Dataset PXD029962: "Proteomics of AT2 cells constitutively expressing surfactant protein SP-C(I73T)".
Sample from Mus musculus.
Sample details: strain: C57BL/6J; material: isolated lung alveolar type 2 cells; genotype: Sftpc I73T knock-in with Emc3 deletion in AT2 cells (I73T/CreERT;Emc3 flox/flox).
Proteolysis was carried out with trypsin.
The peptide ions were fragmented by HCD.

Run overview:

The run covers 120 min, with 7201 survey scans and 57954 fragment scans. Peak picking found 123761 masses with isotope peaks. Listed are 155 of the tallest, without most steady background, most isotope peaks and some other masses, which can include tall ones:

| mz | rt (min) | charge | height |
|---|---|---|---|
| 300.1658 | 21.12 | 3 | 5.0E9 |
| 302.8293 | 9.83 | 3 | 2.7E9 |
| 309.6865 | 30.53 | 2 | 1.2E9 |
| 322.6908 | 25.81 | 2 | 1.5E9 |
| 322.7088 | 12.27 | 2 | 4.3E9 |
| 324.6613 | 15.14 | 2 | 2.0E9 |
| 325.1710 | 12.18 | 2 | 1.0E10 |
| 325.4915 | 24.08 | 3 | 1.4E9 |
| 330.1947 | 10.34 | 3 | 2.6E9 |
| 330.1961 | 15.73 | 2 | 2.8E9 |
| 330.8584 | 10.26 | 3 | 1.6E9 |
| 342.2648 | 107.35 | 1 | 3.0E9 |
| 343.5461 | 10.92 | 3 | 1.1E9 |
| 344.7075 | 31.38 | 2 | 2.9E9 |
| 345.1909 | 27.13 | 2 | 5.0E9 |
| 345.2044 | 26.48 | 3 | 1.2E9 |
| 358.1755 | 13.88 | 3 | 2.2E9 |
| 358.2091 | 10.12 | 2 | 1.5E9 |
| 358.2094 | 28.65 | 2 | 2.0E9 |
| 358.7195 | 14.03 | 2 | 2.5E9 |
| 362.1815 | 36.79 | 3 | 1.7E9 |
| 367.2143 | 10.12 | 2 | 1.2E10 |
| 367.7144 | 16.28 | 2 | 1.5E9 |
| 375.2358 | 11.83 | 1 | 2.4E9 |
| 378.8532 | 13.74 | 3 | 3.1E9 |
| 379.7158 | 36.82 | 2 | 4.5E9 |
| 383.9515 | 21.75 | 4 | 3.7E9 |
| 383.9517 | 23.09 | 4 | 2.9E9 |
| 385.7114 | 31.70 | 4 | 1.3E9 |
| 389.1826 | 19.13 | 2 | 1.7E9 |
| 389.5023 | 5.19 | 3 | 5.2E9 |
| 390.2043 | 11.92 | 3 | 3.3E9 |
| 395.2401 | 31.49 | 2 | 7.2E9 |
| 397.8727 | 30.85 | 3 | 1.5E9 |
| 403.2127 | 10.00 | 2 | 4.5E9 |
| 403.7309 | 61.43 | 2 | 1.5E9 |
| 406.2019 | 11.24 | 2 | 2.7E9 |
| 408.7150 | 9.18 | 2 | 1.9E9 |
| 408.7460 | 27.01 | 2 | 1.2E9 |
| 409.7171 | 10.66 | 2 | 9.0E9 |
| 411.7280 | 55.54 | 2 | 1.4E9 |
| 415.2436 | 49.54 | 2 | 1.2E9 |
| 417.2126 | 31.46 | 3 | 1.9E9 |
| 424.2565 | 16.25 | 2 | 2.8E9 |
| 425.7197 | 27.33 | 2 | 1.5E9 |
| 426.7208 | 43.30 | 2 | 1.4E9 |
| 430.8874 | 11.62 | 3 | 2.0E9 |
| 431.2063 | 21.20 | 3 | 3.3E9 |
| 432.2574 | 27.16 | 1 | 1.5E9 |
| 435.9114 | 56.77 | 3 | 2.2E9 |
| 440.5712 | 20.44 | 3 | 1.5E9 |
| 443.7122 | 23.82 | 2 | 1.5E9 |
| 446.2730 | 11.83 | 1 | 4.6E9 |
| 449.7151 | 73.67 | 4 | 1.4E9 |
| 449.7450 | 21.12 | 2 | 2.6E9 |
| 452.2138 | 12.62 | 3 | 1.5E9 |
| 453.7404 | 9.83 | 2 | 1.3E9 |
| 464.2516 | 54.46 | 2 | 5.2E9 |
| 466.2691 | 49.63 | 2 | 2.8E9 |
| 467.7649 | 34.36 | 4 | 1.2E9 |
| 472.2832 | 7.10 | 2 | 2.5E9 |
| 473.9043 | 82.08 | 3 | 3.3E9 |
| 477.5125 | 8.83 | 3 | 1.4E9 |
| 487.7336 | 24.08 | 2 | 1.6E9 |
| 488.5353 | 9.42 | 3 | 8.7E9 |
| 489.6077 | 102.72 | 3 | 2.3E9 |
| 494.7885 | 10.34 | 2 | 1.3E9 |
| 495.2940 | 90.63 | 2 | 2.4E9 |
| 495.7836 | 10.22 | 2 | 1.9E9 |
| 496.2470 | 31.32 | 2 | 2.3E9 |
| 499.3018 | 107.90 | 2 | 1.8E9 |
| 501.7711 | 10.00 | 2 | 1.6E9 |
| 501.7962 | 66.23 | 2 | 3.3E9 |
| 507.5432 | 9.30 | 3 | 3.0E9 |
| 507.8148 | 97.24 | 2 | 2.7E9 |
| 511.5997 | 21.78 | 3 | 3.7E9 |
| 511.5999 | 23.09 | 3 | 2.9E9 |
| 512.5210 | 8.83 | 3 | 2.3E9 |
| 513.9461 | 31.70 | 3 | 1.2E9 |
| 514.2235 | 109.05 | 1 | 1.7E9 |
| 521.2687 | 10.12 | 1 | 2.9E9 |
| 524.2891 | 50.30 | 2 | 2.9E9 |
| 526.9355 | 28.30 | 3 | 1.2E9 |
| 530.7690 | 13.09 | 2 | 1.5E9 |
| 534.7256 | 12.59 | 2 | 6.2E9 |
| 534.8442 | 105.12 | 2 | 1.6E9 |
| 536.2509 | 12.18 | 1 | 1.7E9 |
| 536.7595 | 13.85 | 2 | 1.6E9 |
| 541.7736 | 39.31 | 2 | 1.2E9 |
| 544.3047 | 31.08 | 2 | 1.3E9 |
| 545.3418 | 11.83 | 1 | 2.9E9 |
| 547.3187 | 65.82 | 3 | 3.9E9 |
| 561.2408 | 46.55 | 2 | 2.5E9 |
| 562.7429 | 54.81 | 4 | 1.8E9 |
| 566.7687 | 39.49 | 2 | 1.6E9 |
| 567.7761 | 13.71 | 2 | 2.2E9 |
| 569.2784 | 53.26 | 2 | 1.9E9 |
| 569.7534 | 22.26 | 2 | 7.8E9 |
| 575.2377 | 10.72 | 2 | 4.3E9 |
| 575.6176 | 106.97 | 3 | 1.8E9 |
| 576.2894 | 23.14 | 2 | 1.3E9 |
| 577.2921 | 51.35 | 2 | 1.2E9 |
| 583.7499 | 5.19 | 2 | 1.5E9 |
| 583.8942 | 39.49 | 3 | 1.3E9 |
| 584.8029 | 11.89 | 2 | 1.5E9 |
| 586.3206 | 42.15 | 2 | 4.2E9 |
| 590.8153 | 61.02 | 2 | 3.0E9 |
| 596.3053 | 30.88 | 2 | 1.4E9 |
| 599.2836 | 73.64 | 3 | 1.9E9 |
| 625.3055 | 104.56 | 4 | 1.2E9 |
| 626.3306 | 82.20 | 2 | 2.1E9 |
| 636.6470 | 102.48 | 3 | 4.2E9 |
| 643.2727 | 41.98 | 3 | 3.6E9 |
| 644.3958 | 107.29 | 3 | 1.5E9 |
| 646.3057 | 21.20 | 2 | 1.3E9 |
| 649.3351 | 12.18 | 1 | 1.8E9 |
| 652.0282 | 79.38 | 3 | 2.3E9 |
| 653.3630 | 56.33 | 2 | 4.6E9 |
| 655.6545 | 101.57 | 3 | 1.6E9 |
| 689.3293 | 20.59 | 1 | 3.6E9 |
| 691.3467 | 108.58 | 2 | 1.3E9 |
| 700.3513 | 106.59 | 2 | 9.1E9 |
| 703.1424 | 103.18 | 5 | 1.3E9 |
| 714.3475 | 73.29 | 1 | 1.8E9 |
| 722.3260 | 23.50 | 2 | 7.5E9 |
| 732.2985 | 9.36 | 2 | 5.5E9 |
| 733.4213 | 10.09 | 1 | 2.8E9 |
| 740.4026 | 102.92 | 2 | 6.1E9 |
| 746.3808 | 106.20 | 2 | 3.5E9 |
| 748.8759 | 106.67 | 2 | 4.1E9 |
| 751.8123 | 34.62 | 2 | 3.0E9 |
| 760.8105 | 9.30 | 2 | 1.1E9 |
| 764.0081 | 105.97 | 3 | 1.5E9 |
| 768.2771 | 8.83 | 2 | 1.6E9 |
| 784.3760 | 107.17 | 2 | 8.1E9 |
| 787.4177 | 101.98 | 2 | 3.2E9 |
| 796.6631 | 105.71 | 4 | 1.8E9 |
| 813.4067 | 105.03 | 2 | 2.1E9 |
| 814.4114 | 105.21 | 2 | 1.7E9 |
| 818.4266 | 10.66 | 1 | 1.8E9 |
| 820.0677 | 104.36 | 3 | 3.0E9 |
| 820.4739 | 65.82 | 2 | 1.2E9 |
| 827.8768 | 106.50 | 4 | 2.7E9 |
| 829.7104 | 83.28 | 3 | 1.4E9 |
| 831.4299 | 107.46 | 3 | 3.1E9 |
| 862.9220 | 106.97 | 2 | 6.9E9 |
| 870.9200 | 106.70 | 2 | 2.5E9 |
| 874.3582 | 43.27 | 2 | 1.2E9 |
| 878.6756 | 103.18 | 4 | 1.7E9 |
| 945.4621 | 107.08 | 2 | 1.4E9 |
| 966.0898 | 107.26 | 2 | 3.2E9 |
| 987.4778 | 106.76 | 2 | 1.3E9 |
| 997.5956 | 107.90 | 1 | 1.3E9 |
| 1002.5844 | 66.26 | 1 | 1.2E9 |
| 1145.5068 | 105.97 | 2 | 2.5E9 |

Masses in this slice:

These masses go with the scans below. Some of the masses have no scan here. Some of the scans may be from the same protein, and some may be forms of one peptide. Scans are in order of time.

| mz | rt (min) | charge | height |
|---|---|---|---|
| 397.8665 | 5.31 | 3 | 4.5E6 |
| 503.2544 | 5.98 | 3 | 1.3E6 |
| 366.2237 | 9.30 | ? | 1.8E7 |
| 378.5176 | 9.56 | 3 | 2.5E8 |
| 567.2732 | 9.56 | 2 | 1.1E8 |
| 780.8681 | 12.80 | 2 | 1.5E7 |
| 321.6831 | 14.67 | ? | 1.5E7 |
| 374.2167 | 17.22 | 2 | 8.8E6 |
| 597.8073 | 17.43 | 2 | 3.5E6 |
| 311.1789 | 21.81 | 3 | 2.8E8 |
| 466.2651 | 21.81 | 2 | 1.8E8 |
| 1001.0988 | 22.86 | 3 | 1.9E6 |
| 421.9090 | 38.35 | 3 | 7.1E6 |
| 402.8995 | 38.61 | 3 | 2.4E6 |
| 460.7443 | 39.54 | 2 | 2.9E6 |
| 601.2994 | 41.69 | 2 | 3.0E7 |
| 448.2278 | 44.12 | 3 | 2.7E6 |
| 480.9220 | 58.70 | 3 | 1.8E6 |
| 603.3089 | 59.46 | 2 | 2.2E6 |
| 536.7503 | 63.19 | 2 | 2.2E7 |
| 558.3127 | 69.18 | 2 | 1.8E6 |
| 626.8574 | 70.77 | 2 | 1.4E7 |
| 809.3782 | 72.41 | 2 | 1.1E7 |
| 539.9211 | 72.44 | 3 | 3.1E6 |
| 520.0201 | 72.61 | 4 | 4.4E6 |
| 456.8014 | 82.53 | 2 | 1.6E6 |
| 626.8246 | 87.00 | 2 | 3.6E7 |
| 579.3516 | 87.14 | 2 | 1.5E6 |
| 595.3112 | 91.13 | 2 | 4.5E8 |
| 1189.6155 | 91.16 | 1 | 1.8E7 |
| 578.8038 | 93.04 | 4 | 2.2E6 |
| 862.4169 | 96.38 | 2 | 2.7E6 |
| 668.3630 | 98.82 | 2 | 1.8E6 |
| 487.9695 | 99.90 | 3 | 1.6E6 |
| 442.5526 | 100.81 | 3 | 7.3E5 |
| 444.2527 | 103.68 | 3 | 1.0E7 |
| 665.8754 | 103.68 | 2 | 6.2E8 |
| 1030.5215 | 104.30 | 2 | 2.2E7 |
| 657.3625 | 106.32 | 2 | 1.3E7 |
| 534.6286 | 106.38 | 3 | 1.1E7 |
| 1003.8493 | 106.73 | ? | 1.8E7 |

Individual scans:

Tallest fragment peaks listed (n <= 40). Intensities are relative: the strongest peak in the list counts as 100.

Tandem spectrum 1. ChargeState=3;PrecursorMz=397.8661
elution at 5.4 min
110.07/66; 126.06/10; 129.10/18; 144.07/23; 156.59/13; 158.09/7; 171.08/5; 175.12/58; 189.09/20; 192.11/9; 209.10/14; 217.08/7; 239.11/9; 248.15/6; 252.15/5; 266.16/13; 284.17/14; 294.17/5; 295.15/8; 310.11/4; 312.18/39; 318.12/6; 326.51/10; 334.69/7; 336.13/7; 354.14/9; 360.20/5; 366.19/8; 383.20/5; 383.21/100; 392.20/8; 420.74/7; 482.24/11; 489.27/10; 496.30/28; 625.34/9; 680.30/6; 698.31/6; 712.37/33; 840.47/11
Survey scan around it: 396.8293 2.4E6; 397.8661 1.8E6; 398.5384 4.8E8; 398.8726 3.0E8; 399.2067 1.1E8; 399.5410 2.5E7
Leading candidate: KGMFTDDLHK, weak, 60%
Protein: Serine/threonine-protein kinase WNK3 (Wnk3, Q80XP9), if the peptide is right
Fragment annotation: H immonium (110.07); y1-H2O (129.10); y2-H2O (266.16); y2 (284.17); b6 (680.30)
Probably co-isolated: DTHKSEIAHR, charge 3, m/z 398.54; its peaks: y1 (175.12); b2 (217.08); y2 (312.18); b3 (354.14); y3 (383.21); b4 (482.24); y4 (496.30); y5 (625.34); b6 (698.31); y6 (712.37); y7 (840.47)

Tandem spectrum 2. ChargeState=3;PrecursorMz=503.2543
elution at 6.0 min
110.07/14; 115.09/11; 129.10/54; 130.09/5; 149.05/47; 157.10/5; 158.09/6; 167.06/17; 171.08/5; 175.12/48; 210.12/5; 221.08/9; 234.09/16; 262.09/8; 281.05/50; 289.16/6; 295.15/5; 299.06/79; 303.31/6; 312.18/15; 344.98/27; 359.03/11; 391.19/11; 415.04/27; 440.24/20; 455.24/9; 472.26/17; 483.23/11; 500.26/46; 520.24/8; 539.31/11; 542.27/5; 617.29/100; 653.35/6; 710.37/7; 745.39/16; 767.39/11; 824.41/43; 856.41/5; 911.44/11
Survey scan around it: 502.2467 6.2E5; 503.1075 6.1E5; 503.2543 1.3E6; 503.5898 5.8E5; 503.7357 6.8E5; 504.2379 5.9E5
Leading candidate: GSR(+28.03)GNPSGGGNVQHR, strong, 85%
Protein: RNA-binding protein EWS (Ewsr1, Q61545)
Fragment annotation: H immonium (110.07); y1-NH3 (158.09); y1 (175.12); y2-NH3 (295.15); y2 (312.18); y3 (440.24); y13+++ (455.24); a5 (472.26); b5-NH3 (483.23); b5 (500.26); y4 (539.31); y5 (653.35); y6 (710.37); y7 (767.39); y8 (824.41); y9 (911.44)

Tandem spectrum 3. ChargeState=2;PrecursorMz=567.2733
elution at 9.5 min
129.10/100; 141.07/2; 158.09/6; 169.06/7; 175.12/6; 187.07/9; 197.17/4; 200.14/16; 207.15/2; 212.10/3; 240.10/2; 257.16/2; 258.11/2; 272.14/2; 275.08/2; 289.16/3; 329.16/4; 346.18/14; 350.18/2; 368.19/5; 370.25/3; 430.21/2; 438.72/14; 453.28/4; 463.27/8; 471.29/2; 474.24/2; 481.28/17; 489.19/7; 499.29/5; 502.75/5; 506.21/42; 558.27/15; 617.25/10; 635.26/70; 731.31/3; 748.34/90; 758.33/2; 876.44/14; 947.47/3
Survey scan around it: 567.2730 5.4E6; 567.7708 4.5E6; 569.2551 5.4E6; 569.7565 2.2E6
Leading candidate: EGAKLEC(+57.02)GGGR, very strong, 99%
Protein: Aldehyde dehydrogenase 1A1 (Aldh1a1, P24549) (or a close relative)
Fragment annotation: y1-NH3 (158.09); b2-H2O (169.06); y1 (175.12); b2 (187.07); int. AK (200.14); b3-H2O (240.10); int. GAK (257.16); b3 (258.11); y3-NH3 (272.14); int. C(+57.02)GG (275.08); y3 (289.16); y4-NH3 (329.16); y4 (346.18); b4-H2O (368.19); int. GAKL (370.25); y8-NH3++ (430.21); y8++ (438.72); a5 (471.29); y9++ (474.24); b5-H2O (481.28); y5-NH3 (489.19); b5 (499.29); y10++ (502.75); y5 (506.21); parent-H2O++ (558.27); y6-H2O (617.25); y6 (635.26); y7-NH3 (731.31); y7 (748.34); y8 (876.44); y9 (947.47)

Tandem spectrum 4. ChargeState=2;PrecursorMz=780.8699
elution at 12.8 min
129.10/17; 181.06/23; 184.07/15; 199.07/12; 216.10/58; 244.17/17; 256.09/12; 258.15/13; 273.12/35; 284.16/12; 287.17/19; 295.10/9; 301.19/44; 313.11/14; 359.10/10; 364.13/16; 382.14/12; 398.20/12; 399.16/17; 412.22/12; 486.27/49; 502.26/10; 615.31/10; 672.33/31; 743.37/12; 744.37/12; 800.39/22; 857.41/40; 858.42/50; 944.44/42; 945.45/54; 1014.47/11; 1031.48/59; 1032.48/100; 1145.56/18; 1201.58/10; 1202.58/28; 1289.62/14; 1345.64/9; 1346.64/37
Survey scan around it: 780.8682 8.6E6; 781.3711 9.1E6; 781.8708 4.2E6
Leading candidate: SQGSGLSSGGAGEGQGPK, very strong, 99%
Protein: Bifunctional glutamate/proline--tRNA ligase (Eprs1, Q8CGC7)
Fragment annotation: y1-H2O (129.10); b2-NH3 (199.07); b2 (216.10); y2 (244.17); b3-NH3 (256.09); int. SGL (258.15); b3 (273.12); y3-NH3 (284.16); y3 (301.19); b5-H2O (399.16); y4-NH3 (412.22); y5 (486.27); y6 (615.31); y7 (672.33); y8 (743.37); y9 (800.39); y10 (857.41); y11 (944.44); y12 (1031.48); y14 (1201.58); y16 (1345.64)

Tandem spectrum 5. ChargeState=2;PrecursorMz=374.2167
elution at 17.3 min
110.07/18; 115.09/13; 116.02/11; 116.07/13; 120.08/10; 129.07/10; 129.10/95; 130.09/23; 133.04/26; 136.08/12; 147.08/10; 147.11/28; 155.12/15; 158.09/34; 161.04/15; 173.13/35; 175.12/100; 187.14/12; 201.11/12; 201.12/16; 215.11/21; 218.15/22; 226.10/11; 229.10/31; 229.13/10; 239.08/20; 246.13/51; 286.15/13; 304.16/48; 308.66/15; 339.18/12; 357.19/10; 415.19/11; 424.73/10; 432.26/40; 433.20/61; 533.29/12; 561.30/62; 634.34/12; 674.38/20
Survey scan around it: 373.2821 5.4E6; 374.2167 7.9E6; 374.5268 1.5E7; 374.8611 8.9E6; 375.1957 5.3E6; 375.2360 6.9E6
Leading candidate: ITSLDAK, strong, 90%
Protein: Bifunctional glutamate/proline--tRNA ligase (Eprs1, Q8CGC7)
Fragment annotation: y1-H2O (129.10); y1-NH3 (130.09); y1 (147.11); a2 (187.14); y2-NH3 (201.12); y2 (218.15); y6-H2O++ (308.66); y5 (533.29); y6 (634.34)

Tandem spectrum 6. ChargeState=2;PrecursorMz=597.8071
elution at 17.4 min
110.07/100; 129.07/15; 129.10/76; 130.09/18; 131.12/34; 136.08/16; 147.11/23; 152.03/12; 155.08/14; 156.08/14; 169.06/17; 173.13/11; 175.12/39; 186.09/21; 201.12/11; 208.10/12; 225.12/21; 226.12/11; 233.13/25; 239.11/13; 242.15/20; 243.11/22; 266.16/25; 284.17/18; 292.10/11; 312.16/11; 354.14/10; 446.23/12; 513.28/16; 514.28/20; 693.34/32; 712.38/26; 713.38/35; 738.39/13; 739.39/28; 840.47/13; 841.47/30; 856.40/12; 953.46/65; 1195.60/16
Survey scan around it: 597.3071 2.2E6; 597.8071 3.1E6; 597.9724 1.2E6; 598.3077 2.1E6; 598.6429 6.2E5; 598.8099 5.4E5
Leading candidate: IQPYTEQSTK, strong, 90%
Protein: Dyslexia-associated protein KIAA0319-like protein (Kiaa0319l, Q8K135)
Fragment annotation: y1-H2O (129.10); y1-NH3 (130.09); Y immonium (136.08); y1 (147.11); b2-NH3 (225.12); b2 (242.15); y4-NH3 (446.23); y6 (693.34); y7 (856.40); y8 (953.46)

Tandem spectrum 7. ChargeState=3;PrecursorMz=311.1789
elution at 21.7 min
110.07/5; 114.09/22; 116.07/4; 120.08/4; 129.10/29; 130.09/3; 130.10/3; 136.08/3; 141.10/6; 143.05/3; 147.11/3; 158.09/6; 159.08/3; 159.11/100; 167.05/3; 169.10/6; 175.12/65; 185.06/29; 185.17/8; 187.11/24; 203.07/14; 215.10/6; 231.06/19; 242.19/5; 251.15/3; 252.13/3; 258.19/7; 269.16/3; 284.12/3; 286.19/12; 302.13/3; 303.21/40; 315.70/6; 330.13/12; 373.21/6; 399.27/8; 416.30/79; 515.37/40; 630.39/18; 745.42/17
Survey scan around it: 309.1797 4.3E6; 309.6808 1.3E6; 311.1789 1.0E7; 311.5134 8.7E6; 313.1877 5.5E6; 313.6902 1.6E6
Leading candidate: SVDDVIKR, very strong, 99%
Protein: Aldehyde dehydrogenase 1A1 (Aldh1a1, P24549)
Fragment annotation: y1-NH3 (158.09); a2 (159.11); b2-H2O (169.10); y1 (175.12); b2 (187.11); int. DD-CO (203.07); int. VD (215.10); int. DD (231.06); int. IK (242.19); y4++ (258.19); b3-H2O (284.12); y2-NH3 (286.19); b3 (302.13); y2 (303.21); y5++ (315.70); int. VDD (330.13); y6++ (373.21); y3-NH3 (399.27); y3 (416.30); y4 (515.37); y5 (630.39); y6 (745.42)

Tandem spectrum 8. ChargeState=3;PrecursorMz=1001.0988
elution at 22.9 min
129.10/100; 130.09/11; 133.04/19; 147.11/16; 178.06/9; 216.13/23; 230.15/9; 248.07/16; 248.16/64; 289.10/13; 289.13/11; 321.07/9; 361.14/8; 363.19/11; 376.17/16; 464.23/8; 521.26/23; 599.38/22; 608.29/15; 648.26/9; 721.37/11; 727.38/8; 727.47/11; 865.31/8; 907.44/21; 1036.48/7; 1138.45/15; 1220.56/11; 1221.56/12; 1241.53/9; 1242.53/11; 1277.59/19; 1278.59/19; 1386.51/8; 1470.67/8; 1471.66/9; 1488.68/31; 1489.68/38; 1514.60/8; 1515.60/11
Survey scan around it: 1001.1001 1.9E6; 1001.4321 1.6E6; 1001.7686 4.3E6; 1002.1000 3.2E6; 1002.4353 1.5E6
Leading candidate: KC(+57.02)C(+57.02)QAGC(+57.02)SSVC(+57.02)SKPNGPSEGELSGTDTK, very strong, 99%
Protein: WAP four-disulfide core domain protein 2 (Wfdc2, Q9DAU7)
Fragment annotation: y1-H2O (129.10); y1-NH3 (130.09); C(cam) immonium (133.04); y1 (147.11); int. SK (216.13); y2-H2O (230.15); int. C(+57.02)S (248.07); y2 (248.16); int. C(+57.02)Q (289.10); b2 (289.13); int. C(+57.02)C(+57.02) (321.07); int. SGTD (361.14); y3 (363.19); int. C(+57.02)SK (376.17); y4 (464.23); y5 (521.26); y6 (608.29); b5 (648.26); y7 (721.37); b7 (865.31); y9 (907.44); y10 (1036.48); b10 (1138.45); y12 (1220.56); y12 M+1 (1221.56); y13 (1277.59); y13 M+1 (1278.59); y15-H2O (1470.67); y15-NH3 (1471.66); y15 (1488.68); y15 M+1 (1489.68)

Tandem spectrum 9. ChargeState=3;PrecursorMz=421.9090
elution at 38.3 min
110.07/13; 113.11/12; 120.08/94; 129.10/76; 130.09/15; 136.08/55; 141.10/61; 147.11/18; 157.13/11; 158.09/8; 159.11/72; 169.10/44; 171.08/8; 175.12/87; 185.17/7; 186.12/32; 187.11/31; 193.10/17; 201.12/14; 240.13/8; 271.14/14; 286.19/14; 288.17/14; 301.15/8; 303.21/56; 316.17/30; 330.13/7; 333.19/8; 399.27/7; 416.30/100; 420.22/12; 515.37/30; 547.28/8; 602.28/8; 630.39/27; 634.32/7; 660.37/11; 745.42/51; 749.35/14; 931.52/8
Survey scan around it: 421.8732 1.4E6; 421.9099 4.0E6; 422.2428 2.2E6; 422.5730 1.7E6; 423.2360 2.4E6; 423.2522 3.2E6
Leading candidate: FK(+57.02)SVDDVIKR, weak, 40%; else (+57.02)-FKSVDDVIKR, very weak, 30%
The doubt is over which residue is modified.
Protein: Aldehyde dehydrogenase 1A1 (Aldh1a1, P24549), if the peptide is right
Fragment annotation (best match): F immonium (120.08); y1-NH3 (158.09); int. SV-CO (159.11); int. SV-H2O (169.10); y1 (175.12); int. SV (187.11); y2-NH3 (286.19); y2 (303.21); b2-NH3 (316.17); int. VDD (330.13); b2 (333.19); y3-NH3 (399.27); y3 (416.30); b3 (420.22); y4 (515.37); y5 (630.39); b5 (634.32); y6 (745.42); b6 (749.35); y8 (931.52)

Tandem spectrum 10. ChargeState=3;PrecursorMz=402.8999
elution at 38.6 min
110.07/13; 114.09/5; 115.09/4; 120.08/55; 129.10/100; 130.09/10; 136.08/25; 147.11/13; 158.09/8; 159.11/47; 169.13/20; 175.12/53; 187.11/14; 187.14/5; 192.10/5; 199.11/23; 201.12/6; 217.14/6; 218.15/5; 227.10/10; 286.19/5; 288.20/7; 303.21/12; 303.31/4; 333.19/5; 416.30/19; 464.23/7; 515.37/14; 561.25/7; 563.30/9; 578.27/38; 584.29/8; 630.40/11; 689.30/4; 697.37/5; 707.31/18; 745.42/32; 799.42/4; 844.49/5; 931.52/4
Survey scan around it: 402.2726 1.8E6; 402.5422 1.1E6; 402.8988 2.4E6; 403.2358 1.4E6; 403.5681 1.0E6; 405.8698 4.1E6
Relative to scan 7, the neutral mass is about 275.16 Da heavier. The peaks in common include that scan's y1, y2, y3, y4, y5 and y6.
Leading candidate: FKSVDDVIKR, very strong, 99%
Protein: Aldehyde dehydrogenase 1A1 (Aldh1a1, P24549)
Fragment annotation: F immonium (120.08); y1-NH3 (158.09); y1 (175.12); y2-NH3 (286.19); y2 (303.21); y3 (416.30); y4 (515.37); y5 (630.40); y6 (745.42); y7 (844.49); y8 (931.52)

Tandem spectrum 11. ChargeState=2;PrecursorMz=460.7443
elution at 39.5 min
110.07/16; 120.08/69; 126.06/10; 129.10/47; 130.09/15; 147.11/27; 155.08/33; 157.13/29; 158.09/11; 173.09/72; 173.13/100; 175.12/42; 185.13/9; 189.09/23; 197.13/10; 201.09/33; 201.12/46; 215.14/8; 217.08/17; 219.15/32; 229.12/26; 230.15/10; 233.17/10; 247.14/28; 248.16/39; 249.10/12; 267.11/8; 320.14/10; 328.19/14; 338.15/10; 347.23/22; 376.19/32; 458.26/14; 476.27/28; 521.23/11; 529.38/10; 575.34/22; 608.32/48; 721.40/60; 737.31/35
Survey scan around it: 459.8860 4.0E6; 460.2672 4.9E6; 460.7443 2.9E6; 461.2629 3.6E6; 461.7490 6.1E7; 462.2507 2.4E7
Leading candidate: AEIMESIK, moderate, 80%
Fragment annotation: y1-H2O (129.10); y1-NH3 (130.09); y1 (147.11); a2 (173.09); b2 (201.09); y3 (347.23); y4-H2O (458.26); y4 (476.27)

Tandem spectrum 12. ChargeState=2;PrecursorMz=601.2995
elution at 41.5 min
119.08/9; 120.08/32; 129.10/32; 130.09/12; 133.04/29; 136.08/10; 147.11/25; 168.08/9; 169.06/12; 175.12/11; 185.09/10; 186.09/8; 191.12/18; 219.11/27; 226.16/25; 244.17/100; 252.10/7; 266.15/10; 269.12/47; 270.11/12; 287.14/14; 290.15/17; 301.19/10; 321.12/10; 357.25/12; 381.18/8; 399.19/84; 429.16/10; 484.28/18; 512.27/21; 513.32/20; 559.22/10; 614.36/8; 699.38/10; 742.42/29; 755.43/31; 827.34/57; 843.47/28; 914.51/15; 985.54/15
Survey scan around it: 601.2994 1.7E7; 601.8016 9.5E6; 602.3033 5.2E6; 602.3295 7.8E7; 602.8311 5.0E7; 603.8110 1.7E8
Leading candidate: QGTC(+57.02)PSVDIPK, very strong, 99%
Protein: WAP four-disulfide core domain protein 2 (Wfdc2, Q9DAU7)
Fragment annotation: y1-H2O (129.10); y1-NH3 (130.09); C(cam) immonium (133.04); y1 (147.11); b2-H2O (168.08); b2-NH3 (169.06); b2 (186.09); y2-H2O (226.16); y2 (244.17); b3-H2O (269.12); b3-NH3 (270.11); b3 (287.14); y3 (357.25); int. PSVD (399.19); b4-H2O (429.16); int. PSVDI (512.27); y7 (755.43); b8-H2O (827.34)

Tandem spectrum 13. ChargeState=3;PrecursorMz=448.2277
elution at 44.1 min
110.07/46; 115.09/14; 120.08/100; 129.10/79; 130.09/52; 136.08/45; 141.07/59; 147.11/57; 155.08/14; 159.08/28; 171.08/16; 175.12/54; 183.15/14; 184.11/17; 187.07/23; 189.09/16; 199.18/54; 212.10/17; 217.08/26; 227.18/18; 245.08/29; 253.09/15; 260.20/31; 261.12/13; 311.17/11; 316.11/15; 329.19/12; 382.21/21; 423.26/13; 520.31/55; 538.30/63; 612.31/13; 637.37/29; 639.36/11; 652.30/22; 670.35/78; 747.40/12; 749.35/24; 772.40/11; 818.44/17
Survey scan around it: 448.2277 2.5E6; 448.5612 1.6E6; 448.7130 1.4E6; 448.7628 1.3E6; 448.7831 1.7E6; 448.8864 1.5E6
Leading candidate: ADEAALDHPYLK, very strong, 99%
Protein: COMM domain-containing protein 3 (Commd3, Q63829)
Fragment annotation: H immonium (110.07); y1-H2O (129.10); y1-NH3 (130.09); Y immonium (136.08); y1 (147.11); a2 (159.08); b2 (187.07); y2 (260.20); b3 (316.11); y5++ (329.19); y3 (423.26); y4 (520.31); y6 (772.40)

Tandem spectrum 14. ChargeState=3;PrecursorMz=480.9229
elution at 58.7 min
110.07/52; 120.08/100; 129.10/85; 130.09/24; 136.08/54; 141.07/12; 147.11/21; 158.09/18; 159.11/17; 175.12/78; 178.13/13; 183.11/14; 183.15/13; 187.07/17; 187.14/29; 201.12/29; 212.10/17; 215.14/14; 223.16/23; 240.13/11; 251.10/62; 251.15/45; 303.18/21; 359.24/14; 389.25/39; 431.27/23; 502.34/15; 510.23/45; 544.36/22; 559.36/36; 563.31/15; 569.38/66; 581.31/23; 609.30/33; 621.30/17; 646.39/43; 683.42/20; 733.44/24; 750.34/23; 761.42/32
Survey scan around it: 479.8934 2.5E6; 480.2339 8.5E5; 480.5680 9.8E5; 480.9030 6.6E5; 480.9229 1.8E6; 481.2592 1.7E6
Leading candidate: HLSDGVADSGLTLR, very strong, 99%
Protein: Mitochondrial Rho GTPase 1 (Rhot1, Q8BG51)
Fragment annotation: H immonium (110.07); y1-NH3 (158.09); y1 (175.12); a2 (223.16); b2 (251.15); y3 (389.25); y4 (502.34); b5 (510.23); y5 (559.36); a6 (581.31); b6 (609.30); y6 (646.39); y7 (761.42)

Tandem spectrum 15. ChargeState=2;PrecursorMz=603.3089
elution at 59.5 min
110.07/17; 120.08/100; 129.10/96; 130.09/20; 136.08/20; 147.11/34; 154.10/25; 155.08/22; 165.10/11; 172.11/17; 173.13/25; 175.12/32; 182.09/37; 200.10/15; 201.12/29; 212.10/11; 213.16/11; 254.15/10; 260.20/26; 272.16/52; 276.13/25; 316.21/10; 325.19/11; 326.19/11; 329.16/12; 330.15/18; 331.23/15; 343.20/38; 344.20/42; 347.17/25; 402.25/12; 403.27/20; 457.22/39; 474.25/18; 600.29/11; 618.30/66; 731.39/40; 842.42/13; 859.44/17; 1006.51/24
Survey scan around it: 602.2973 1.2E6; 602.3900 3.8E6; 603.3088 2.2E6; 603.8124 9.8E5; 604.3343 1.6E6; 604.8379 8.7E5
Leading candidate: QAFQIGSP(+15.99)WR, weak, 45%; else QAFQIGSPW(+15.99)R, very weak, 30%
The doubt is over which residue is modified.
Protein: Aldehyde dehydrogenase 1A1 (Aldh1a1, P24549) (or a close relative), if the peptide is right
Fragment annotation (best match): F immonium (120.08); a2 (172.11); y1 (175.12); b2-H2O (182.09); b2 (200.10); int. FQ (276.13); b3-H2O (329.16); b3-NH3 (330.15); b3 (347.17); b4-H2O (457.22); y3 (474.25); y5-H2O (600.29); y5 (618.30); y6 (731.39); y7-NH3 (842.42); y7 (859.44); y8 (1006.51)

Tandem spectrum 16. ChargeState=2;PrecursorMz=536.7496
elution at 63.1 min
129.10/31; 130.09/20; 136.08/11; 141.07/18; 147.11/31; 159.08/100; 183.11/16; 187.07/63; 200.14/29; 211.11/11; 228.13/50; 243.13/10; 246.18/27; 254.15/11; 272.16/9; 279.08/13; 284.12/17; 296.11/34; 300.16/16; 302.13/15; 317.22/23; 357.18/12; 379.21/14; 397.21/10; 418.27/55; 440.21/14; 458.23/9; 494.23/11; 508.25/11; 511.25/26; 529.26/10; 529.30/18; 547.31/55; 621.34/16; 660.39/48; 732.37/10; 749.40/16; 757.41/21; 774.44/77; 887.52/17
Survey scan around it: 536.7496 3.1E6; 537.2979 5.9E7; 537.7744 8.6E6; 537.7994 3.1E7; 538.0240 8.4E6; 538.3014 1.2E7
Leading candidate: C(+57.02)YQLEFGR, strong, 90%
Protein: Annexin A7 (Anxa7, Q07076)
Fragment annotation: Y immonium (136.08); a2 (296.11); y3 (379.21); y4 (508.25); y5 (621.34); y6-NH3 (732.37); y6 (749.40)
Probably co-isolated: DALNIETAVK, charge 2, m/z 537.30; its peaks: y1 (147.11); b2 (187.07); y2 (246.18); b3 (300.16); y3 (317.22); y4 (418.27); y5 (547.31); y6 (660.39); y7 (774.44); y8 (887.52)

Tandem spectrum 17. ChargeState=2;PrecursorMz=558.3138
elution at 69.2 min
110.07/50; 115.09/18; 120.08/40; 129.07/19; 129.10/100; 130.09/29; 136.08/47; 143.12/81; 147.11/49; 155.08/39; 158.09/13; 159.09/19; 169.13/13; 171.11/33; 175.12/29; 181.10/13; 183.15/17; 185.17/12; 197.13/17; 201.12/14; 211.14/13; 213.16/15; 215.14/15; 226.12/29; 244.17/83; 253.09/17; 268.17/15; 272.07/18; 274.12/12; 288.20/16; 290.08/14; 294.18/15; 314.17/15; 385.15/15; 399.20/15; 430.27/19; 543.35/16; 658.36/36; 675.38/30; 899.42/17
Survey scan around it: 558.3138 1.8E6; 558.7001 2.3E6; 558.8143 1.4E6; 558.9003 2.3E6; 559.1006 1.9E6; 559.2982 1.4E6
Leading candidate: AVEC(+57.02)IISVPK, very strong, 99%
Protein: Dynein axonemal heavy chain 5 (Dnah5, Q8VHE6)
Fragment annotation: y1-H2O (129.10); y1-NH3 (130.09); a2 (143.12); y1 (147.11); b2 (171.11); y2 (244.17); y4 (430.27); y5 (543.35)

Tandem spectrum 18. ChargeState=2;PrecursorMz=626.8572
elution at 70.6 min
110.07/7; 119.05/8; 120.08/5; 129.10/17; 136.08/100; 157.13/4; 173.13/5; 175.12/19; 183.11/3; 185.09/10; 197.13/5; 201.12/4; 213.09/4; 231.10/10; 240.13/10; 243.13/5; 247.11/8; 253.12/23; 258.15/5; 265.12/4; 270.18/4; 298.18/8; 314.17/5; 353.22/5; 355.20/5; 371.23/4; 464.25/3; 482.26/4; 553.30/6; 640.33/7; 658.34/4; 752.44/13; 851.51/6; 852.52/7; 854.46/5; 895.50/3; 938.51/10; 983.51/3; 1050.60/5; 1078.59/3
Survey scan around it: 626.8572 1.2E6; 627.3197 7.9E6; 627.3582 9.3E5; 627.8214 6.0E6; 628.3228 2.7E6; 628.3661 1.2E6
Leading candidate: (+42.01)-AALGEPVRLER, strong, 90%
Protein: Protein lin-7 homolog C (Lin7c, O88952)
Fragment annotation: y1 (175.12); b2 (185.09); a3 (270.18); b3 (298.18); b4 (355.20); y6-NH3 (752.44); y8-NH3 (938.51); a10 (1050.60); b10 (1078.59)

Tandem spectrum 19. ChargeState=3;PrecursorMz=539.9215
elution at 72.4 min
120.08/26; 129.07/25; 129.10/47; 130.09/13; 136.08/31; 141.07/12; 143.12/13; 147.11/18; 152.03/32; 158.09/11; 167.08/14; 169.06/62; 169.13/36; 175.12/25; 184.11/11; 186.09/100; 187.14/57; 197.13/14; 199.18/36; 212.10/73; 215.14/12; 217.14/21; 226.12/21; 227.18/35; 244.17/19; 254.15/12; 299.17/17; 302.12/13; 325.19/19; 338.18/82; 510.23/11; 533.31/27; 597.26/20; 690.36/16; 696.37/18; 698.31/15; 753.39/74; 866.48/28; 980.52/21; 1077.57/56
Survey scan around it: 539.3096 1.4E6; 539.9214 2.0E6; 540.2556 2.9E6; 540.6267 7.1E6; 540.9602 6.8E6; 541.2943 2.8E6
Leading candidate: TLSTMIASDTSGDYR, strong, 90%
Protein: Annexin A7 (Anxa7, Q07076)
Fragment annotation: Y immonium (136.08); y1-NH3 (158.09); y1 (175.12); a2 (187.14); b2-H2O (197.13); b2 (215.14); y2 (338.18); y4 (510.23); y5 (597.26); y6 (698.31)
Probably co-isolated: GQILMPNIGYGSNKK, charge 3, m/z 540.63; its peaks: y1 (147.11); b2 (186.09); b3 (299.17); y5 (533.31); y6 (696.37); y7 (753.39); y8 (866.48); y9 (980.52); y10 (1077.57)

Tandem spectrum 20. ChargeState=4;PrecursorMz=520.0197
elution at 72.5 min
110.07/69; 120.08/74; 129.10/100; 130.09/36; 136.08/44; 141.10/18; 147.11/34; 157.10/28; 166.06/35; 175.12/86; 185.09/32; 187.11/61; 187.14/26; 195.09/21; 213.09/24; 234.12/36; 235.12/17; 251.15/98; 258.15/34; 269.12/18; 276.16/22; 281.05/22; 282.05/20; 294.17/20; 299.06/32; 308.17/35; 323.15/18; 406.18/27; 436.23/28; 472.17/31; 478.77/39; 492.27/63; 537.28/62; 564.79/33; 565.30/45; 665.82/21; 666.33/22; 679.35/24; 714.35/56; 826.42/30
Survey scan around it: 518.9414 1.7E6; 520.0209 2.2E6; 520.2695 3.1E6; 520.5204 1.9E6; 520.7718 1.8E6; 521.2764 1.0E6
Leading candidate: IHGQTIPSDGDIFTYTRR, very strong, 99%
Protein: Aldehyde dehydrogenase 1A1 (Aldh1a1, P24549)
Fragment annotation: H immonium (110.07); F immonium (120.08); Y immonium (136.08); int. PS-CO (157.10); y1 (175.12); int. PS (185.09); int. HG (195.09); b2 (251.15); b3 (308.17); int. HGQ (323.15); b4 (436.23); int. PSDGD (472.17); y7++ (478.77); b5 (537.28); y9++ (564.79); y9++ M+1 (565.30); y11++ (665.82); y11++ M+1 (666.33); y5-NH3 (679.35); y12++ (714.35); y6-NH3 (826.42)

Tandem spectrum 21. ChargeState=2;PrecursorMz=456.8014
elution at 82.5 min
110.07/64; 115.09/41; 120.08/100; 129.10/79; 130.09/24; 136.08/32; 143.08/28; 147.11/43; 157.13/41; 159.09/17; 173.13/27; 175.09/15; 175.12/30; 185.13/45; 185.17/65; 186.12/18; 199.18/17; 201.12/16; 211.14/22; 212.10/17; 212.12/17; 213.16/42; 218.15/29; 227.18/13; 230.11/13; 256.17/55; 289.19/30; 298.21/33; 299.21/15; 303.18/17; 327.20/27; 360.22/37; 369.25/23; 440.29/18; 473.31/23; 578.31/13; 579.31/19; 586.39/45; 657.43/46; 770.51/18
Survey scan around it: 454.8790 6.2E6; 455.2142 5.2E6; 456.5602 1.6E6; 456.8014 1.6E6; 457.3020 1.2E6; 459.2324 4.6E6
Leading candidate: AALALLAAAK, very strong, 99%
Protein: Dynein axonemal heavy chain 5 (Dnah5, Q8VHE6)
Fragment annotation: a2 (115.09); y1-H2O (129.10); y1-NH3 (130.09); b2 (143.08); y1 (147.11); y2-NH3 (201.12); y2 (218.15); b3 (256.17); y3 (289.19); int. LAL (298.21); a4 (299.21); b4 (327.20); y4 (360.22); int. ALAL (369.25); b5 (440.29); y5 (473.31); y6 (586.39); y7 (657.43); y8 (770.51)

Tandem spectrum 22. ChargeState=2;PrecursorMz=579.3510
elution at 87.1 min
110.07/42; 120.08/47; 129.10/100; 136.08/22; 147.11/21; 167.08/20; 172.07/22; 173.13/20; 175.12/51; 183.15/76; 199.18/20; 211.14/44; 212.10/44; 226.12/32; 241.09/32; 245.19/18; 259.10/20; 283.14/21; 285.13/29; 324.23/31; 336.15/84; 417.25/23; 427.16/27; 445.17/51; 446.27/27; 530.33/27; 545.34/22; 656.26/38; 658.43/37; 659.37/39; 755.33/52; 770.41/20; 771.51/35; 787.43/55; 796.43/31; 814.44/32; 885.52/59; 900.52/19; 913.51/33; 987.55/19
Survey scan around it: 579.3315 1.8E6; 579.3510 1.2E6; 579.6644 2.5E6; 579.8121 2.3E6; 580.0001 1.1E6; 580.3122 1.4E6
Leading candidate: STRVPVSSVLI, weak, 60%
Protein: Protein spinster homolog 1 (Spns1, Q8R0G7), if the peptide is right
Fragment annotation: y2 (245.19); b8-H2O (796.43); b8 (814.44); a9 (885.52); b9 (913.51)
Probably co-isolated: GNSLQEILER, charge 2, m/z 579.81; its peaks: b2 (172.07); y1 (175.12); b3 (259.10); y3 (417.25); y4 (530.33); y5 (659.37); y6 (787.43); y7 (900.52)

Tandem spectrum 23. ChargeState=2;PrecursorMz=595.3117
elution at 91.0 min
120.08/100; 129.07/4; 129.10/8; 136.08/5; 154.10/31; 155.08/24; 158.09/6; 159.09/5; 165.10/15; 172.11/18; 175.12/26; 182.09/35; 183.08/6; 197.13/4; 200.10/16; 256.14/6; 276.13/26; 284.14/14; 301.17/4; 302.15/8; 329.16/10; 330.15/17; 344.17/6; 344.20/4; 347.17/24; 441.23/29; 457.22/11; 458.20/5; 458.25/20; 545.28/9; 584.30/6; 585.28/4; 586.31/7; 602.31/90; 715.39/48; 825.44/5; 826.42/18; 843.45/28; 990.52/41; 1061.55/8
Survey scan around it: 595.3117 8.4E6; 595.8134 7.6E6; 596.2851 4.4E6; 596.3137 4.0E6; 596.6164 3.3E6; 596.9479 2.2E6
Leading candidate: QAFQIGSPWR, very strong, 99%
Protein: Aldehyde dehydrogenase 1A1 (Aldh1a1, P24549) (or a close relative)
Fragment annotation: F immonium (120.08); y1-NH3 (158.09); W immonium (159.09); a2 (172.11); y1 (175.12); b2-H2O (182.09); b2-NH3 (183.08); b2 (200.10); int. PW-CO (256.14); int. FQ (276.13); int. PW (284.14); b3-H2O (329.16); b3-NH3 (330.15); y2-NH3 (344.17); b3 (347.17); y3-NH3 (441.23); b4-H2O (457.22); b4-NH3 (458.20); y3 (458.25); y4 (545.28); y5-H2O (584.30); y5-NH3 (585.28); parent-H2O++ (586.31); y5 (602.31); y6 (715.39); y7-H2O (825.44); y7-NH3 (826.42); y7 (843.45); y8 (990.52); y9 (1061.55)

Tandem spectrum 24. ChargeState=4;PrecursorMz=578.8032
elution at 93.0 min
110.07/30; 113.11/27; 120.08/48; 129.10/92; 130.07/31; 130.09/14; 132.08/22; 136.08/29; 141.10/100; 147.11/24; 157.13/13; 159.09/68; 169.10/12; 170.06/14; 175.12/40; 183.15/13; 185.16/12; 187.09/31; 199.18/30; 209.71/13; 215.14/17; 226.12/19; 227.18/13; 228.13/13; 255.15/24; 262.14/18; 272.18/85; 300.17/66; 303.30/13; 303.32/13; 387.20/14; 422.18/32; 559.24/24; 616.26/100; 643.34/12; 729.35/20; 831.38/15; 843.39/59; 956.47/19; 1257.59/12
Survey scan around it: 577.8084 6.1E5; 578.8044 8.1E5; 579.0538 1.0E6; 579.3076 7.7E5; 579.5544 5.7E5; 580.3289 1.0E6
Leading candidate: IWILTGDKQETAINIGHSC(+57.02)R, very strong, 99%
Protein: Phospholipid-transporting ATPase IA (Atp8a1, P70704)
Fragment annotation: H immonium (110.07); W immonium (159.09); y1 (175.12); y4+++ (187.09); int. IL-CO (199.18); int. LT (215.14); int. IL (227.18); int. IN (228.13); a2 (272.18); b2 (300.17); y3 (422.18); y4 (559.24); y5 (616.26); b11++ (643.34); y6 (729.35); y7 (843.39); y8 (956.47); y11 (1257.59)

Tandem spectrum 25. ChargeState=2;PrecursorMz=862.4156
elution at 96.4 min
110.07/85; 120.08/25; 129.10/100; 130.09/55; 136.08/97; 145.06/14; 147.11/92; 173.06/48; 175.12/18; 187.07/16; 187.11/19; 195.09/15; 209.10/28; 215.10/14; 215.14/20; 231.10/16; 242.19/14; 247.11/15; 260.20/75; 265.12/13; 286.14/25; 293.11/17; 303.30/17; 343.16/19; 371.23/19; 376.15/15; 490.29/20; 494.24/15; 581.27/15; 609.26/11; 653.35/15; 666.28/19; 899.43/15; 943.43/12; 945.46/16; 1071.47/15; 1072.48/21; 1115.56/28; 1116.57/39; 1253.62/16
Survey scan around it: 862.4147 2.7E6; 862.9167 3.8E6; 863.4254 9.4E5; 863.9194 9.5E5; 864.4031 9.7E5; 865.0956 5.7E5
Leading candidate: (+43.01)-ELGEHGLYEYTELK, strong, 90%
Protein: Aldehyde dehydrogenase 1A1 (Aldh1a1, P24549) (or a close relative)
Fragment annotation: H immonium (110.07); y1-H2O (129.10); y1-NH3 (130.09); Y immonium (136.08); a1 (145.06); y1 (147.11); b1 (173.06); int. GE (187.07); int. HG (195.09); int. TE (231.10); y2-H2O (242.19); int. YT-H2O (247.11); y2 (260.20); int. YT (265.12); b2 (286.14); int. YE (293.11); b3 (343.16); y3-H2O (371.23); y4 (490.29); a5 (581.27); b5 (609.26); y5 (653.35); b6 (666.28); y7 (945.46); b9 (1071.47); y9 (1115.56)

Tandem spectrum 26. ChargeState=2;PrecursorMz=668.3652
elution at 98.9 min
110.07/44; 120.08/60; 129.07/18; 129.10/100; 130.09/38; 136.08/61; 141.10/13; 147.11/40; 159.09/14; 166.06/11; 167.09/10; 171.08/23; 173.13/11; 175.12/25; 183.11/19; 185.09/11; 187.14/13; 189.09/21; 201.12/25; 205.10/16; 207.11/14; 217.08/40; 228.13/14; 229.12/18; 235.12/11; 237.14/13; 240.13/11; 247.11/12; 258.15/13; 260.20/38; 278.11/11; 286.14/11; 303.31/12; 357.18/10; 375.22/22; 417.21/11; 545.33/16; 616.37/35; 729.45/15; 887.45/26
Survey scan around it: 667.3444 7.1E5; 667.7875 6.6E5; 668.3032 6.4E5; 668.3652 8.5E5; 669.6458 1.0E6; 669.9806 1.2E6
Leading candidate: TDLNYIAAVDLK, very strong, 99%
Protein: Dynein axonemal heavy chain 5 (Dnah5, Q8VHE6)
Fragment annotation: y1-H2O (129.10); y1-NH3 (130.09); Y immonium (136.08); y1 (147.11); a2 (189.09); b2 (217.08); y2 (260.20); int. AVD (286.14); int. AAVD (357.18); y3 (375.22); y5 (545.33); y6 (616.37); y7 (729.45)

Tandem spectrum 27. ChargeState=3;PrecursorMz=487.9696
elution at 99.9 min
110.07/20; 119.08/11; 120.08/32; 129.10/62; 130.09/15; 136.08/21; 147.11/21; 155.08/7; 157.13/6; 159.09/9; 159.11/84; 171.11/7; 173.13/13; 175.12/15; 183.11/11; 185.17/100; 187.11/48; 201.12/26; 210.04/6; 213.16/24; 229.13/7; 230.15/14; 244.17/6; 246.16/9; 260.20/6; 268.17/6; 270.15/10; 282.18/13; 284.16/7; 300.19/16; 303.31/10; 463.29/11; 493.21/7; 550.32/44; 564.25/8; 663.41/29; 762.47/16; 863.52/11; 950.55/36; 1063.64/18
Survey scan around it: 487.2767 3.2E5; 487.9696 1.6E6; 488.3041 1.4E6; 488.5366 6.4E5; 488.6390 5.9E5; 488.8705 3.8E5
Leading candidate: LVSVLSTVISSTKK, very strong, 99%
Protein: Dynein axonemal heavy chain 5 (Dnah5, Q8VHE6)
Fragment annotation: y1-H2O (129.10); y1-NH3 (130.09); y1 (147.11); int. VS-CO (159.11); int. LS-CO (173.13); int. LS-H2O (183.11); a2 (185.17); int. VS (187.11); int. LS (201.12); b2 (213.16); int. TK (230.15); b3-H2O (282.18); b3 (300.19); y4 (463.29); y5 (550.32); y6 (663.41); y7 (762.47); y8 (863.52); y9 (950.55); y10 (1063.64)

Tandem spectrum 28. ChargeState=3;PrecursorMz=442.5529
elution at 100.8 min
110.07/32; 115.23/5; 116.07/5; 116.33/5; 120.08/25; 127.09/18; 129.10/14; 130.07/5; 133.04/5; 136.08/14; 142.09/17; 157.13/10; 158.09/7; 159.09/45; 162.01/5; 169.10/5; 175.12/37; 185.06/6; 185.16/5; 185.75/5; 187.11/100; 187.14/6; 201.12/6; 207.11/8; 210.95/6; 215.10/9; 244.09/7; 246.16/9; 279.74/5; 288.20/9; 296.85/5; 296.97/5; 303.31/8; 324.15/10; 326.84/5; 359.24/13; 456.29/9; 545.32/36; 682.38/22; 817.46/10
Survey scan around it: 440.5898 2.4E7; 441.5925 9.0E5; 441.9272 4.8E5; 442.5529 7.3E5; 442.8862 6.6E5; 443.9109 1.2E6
Leading candidate: DVAGDWHWALR, strong, 95%
Protein: Protein spinster homolog 1 (Spns1, Q8R0G7)
Fragment annotation: H immonium (110.07); y1-NH3 (158.09); W immonium (159.09); y1 (175.12); a2 (187.11); b2 (215.10); int. AGD (244.09); y2 (288.20); int. WH (324.15); y3 (359.24); y4 (545.32); y5 (682.38)

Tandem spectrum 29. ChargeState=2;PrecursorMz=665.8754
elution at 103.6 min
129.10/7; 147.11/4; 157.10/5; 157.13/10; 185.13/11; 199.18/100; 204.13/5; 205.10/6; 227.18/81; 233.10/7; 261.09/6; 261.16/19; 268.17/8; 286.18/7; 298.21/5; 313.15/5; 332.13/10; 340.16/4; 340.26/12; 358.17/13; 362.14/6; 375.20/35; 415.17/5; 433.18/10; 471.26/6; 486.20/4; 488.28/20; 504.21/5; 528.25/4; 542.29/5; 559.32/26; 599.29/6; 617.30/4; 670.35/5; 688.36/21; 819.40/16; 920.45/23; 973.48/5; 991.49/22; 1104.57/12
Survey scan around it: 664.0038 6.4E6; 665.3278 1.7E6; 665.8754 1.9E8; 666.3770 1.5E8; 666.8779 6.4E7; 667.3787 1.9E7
Leading candidate: LLLATMEALNGGK, very strong, 99%
Protein: Aldehyde dehydrogenase 1A1 (Aldh1a1, P24549)
Fragment annotation: y1-H2O (129.10); y1 (147.11); int. LA-CO (157.13); int. LA (185.13); a2 (199.18); y2 (204.13); int. TM-CO (205.10); b2 (227.18); int. TM (233.10); int. ME (261.09); y3 (261.16); int. LAT-H2O (268.17); int. LAT (286.18); int. LLA (298.21); int. MEA (332.13); b3 (340.26); y4-NH3 (358.17); int. TME (362.14); y4 (375.20); int. ATME (433.18); y5-NH3 (471.26); y5 (488.28); y6-NH3 (542.29); y6 (559.32); y7-H2O (670.35); y7 (688.36); y8 (819.40); y9 (920.45); y10-H2O (973.48); y10 (991.49); y11 (1104.57)

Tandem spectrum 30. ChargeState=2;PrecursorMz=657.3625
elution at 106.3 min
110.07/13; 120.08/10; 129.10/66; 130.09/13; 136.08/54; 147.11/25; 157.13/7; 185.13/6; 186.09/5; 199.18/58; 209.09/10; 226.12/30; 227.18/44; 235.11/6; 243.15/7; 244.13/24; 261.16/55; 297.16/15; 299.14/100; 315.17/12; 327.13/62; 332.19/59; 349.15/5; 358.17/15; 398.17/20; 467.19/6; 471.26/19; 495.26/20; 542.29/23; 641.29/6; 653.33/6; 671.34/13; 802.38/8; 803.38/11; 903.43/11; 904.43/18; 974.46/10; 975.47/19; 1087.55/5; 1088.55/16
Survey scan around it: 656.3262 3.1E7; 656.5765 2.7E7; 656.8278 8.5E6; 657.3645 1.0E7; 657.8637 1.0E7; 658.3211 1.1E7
Compared with scan 29, this peptide measures about 17.03 Da lighter. Shared peaks include that scan's b2, y1 and y3. Shifted by that mass: that scan's y4 to 358.17, y5 to 471.26, y6 to 542.29, y7 to 671.34, y8 to 802.38.
Leading candidate: LLLATMEALN(-17.03)GGK, moderate, 70%
Protein: Aldehyde dehydrogenase 1A1 (Aldh1a1, P24549), if the peptide is right
Fragment annotation: y1-H2O (129.10); y1-NH3 (130.09); y1 (147.11); a2 (199.18); b2 (227.18); y3-H2O (243.15); y3-NH3 (244.13); y3 (261.16); y4 (358.17); y5 (471.26); y6 (542.29); y7-H2O (653.33); y7 (671.34); y8 (802.38); y9 (903.43); y10 (974.46); y11 (1087.55)

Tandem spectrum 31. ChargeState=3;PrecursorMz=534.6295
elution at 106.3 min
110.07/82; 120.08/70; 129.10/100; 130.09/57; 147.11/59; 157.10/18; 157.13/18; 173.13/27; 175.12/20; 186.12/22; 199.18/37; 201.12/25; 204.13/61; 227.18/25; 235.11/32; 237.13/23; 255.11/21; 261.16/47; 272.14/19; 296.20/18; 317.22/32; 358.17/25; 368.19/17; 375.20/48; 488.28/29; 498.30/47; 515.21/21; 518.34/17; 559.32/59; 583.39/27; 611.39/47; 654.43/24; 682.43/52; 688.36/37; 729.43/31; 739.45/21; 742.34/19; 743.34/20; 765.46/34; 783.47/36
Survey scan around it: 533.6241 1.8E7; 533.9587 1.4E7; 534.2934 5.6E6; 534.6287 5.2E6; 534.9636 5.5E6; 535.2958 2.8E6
Compared with scan 29, this peptide measures about 271.13 Da heavier. Shared peaks include that scan's y1, y2, y3, y4, y5, y6 and y7. Shifted by that mass: scan 29's b2 to 498.30 (b4 here), b3 to 611.39 (b5 here).
Leading candidate: DRLLLATMEALNGGK, very strong, 99%
Protein: Aldehyde dehydrogenase 1A1 (Aldh1a1, P24549)
Fragment annotation: y1-H2O (129.10); y1-NH3 (130.09); y1 (147.11); y2-H2O (186.12); int. LL-CO (199.18); y2 (204.13); int. LL (227.18); b2-NH3 (255.11); y3 (261.16); b2 (272.14); y4-NH3 (358.17); b3-NH3 (368.19); y4 (375.20); y5 (488.28); b4 (498.30); y6 (559.32); a5 (583.39); b5 (611.39); a6 (654.43); b6 (682.43); y7 (688.36); b7-H2O (765.46); b7 (783.47)

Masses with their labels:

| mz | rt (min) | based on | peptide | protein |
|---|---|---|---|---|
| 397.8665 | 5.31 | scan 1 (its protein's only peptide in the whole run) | KGMFTDDLHK (uncertain) | Wnk3, if the peptide is right (rests on one peptide) |
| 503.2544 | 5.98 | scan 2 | GSR(+28.03)GNPSGGGNVQHR | Ewsr1 |
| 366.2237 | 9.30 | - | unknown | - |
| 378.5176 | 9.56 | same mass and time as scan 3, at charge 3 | EGAKLEC(+57.02)GGGR | Aldh1a1 (or a close relative) |
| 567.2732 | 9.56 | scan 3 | EGAKLEC(+57.02)GGGR | Aldh1a1 (or a close relative) |
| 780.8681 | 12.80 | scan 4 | SQGSGLSSGGAGEGQGPK | Eprs1 |
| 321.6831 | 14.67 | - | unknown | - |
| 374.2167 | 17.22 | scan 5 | ITSLDAK | Eprs1 |
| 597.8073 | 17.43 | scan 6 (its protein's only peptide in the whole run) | IQPYTEQSTK | Kiaa0319l (rests on one peptide) |
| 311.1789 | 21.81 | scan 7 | SVDDVIKR | Aldh1a1 |
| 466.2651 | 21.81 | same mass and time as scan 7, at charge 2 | SVDDVIKR | Aldh1a1 |
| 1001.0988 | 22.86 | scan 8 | KC(+57.02)C(+57.02)QAGC(+57.02)SSVC(+57.02)SKPNGPSEGELSGTDTK | Wfdc2 |
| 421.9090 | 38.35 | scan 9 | FK(+57.02)SVDDVIKR (only a guess) | Aldh1a1, if the peptide is right |
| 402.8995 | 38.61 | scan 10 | FKSVDDVIKR | Aldh1a1 |
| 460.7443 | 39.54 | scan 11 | AEIMESIK (uncertain) | - |
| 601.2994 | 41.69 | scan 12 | QGTC(+57.02)PSVDIPK | Wfdc2 |
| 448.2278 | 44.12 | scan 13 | ADEAALDHPYLK | Commd3 |
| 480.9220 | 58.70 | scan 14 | HLSDGVADSGLTLR | Rhot1 |
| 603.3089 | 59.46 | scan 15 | QAFQIGSP(+15.99)WR (only a guess) | Aldh1a1 (or a close relative), if the peptide is right |
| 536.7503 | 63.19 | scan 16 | C(+57.02)YQLEFGR | Anxa7 |
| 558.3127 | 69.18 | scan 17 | AVEC(+57.02)IISVPK | Dnah5 |
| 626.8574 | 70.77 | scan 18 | (+42.01)-AALGEPVRLER | Lin7c |
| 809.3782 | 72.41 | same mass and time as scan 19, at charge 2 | TLSTMIASDTSGDYR | Anxa7 |
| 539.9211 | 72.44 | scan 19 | TLSTMIASDTSGDYR | Anxa7 |
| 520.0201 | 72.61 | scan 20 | IHGQTIPSDGDIFTYTRR | Aldh1a1 |
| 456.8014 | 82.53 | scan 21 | AALALLAAAK | Dnah5 |
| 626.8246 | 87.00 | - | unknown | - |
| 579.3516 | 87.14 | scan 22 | STRVPVSSVLI (uncertain) | Spns1, if the peptide is right |
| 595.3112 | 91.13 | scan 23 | QAFQIGSPWR | Aldh1a1 (or a close relative) |
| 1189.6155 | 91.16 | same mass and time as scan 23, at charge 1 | QAFQIGSPWR | Aldh1a1 (or a close relative) |
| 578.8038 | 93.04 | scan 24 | IWILTGDKQETAINIGHSC(+57.02)R | Atp8a1 |
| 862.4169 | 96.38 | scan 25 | (+43.01)-ELGEHGLYEYTELK | Aldh1a1 (or a close relative) |
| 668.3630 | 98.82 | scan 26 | TDLNYIAAVDLK | Dnah5 |
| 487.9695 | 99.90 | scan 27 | LVSVLSTVISSTKK | Dnah5 |
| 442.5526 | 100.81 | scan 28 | DVAGDWHWALR | Spns1 |
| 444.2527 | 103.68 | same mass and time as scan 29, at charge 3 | LLLATMEALNGGK | Aldh1a1 |
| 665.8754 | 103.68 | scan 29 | LLLATMEALNGGK | Aldh1a1 |
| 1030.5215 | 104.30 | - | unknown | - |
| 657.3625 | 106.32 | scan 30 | LLLATMEALN(-17.03)GGK (uncertain) | Aldh1a1, if the peptide is right |
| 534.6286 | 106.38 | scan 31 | DRLLLATMEALNGGK | Aldh1a1 |
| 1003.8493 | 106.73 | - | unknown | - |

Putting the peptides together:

- Scans 3, 7, 10, 20, 23, 25, 29 and 31: 8 peptides of Aldehyde dehydrogenase 1A1 (Aldh1a1, P24549). These scans cover residues 69-78, 99-113, 140-157, 364-374, 411-420 and 477-490 of its 501 residues. 3 of the peptides could also come from a close relative. Scans 9, 15 and 30 may belong here too.
- Scans 4 and 5: 2 peptides of Bifunctional glutamate/proline--tRNA ligase (Eprs1, Q8CGC7). These scans cover residues 587-593 and 992-1009 of its 1512 residues.
- Scans 8 and 12: 2 peptides of WAP four-disulfide core domain protein 2 (Wfdc2, Q9DAU7). These scans cover residues 60-87 and 129-139 of its 174 residues.
- Scans 16 and 19: 2 peptides of Annexin A7 (Anxa7, Q07076). These scans cover residues 273-280 and 440-454 of its 463 residues.
- Scans 17, 21, 26 and 27: 4 peptides of Dynein axonemal heavy chain 5 (Dnah5, Q8VHE6). These scans cover residues 311-320, 1034-1043, 1116-1129 and 4590-4601 of its 4621 residues.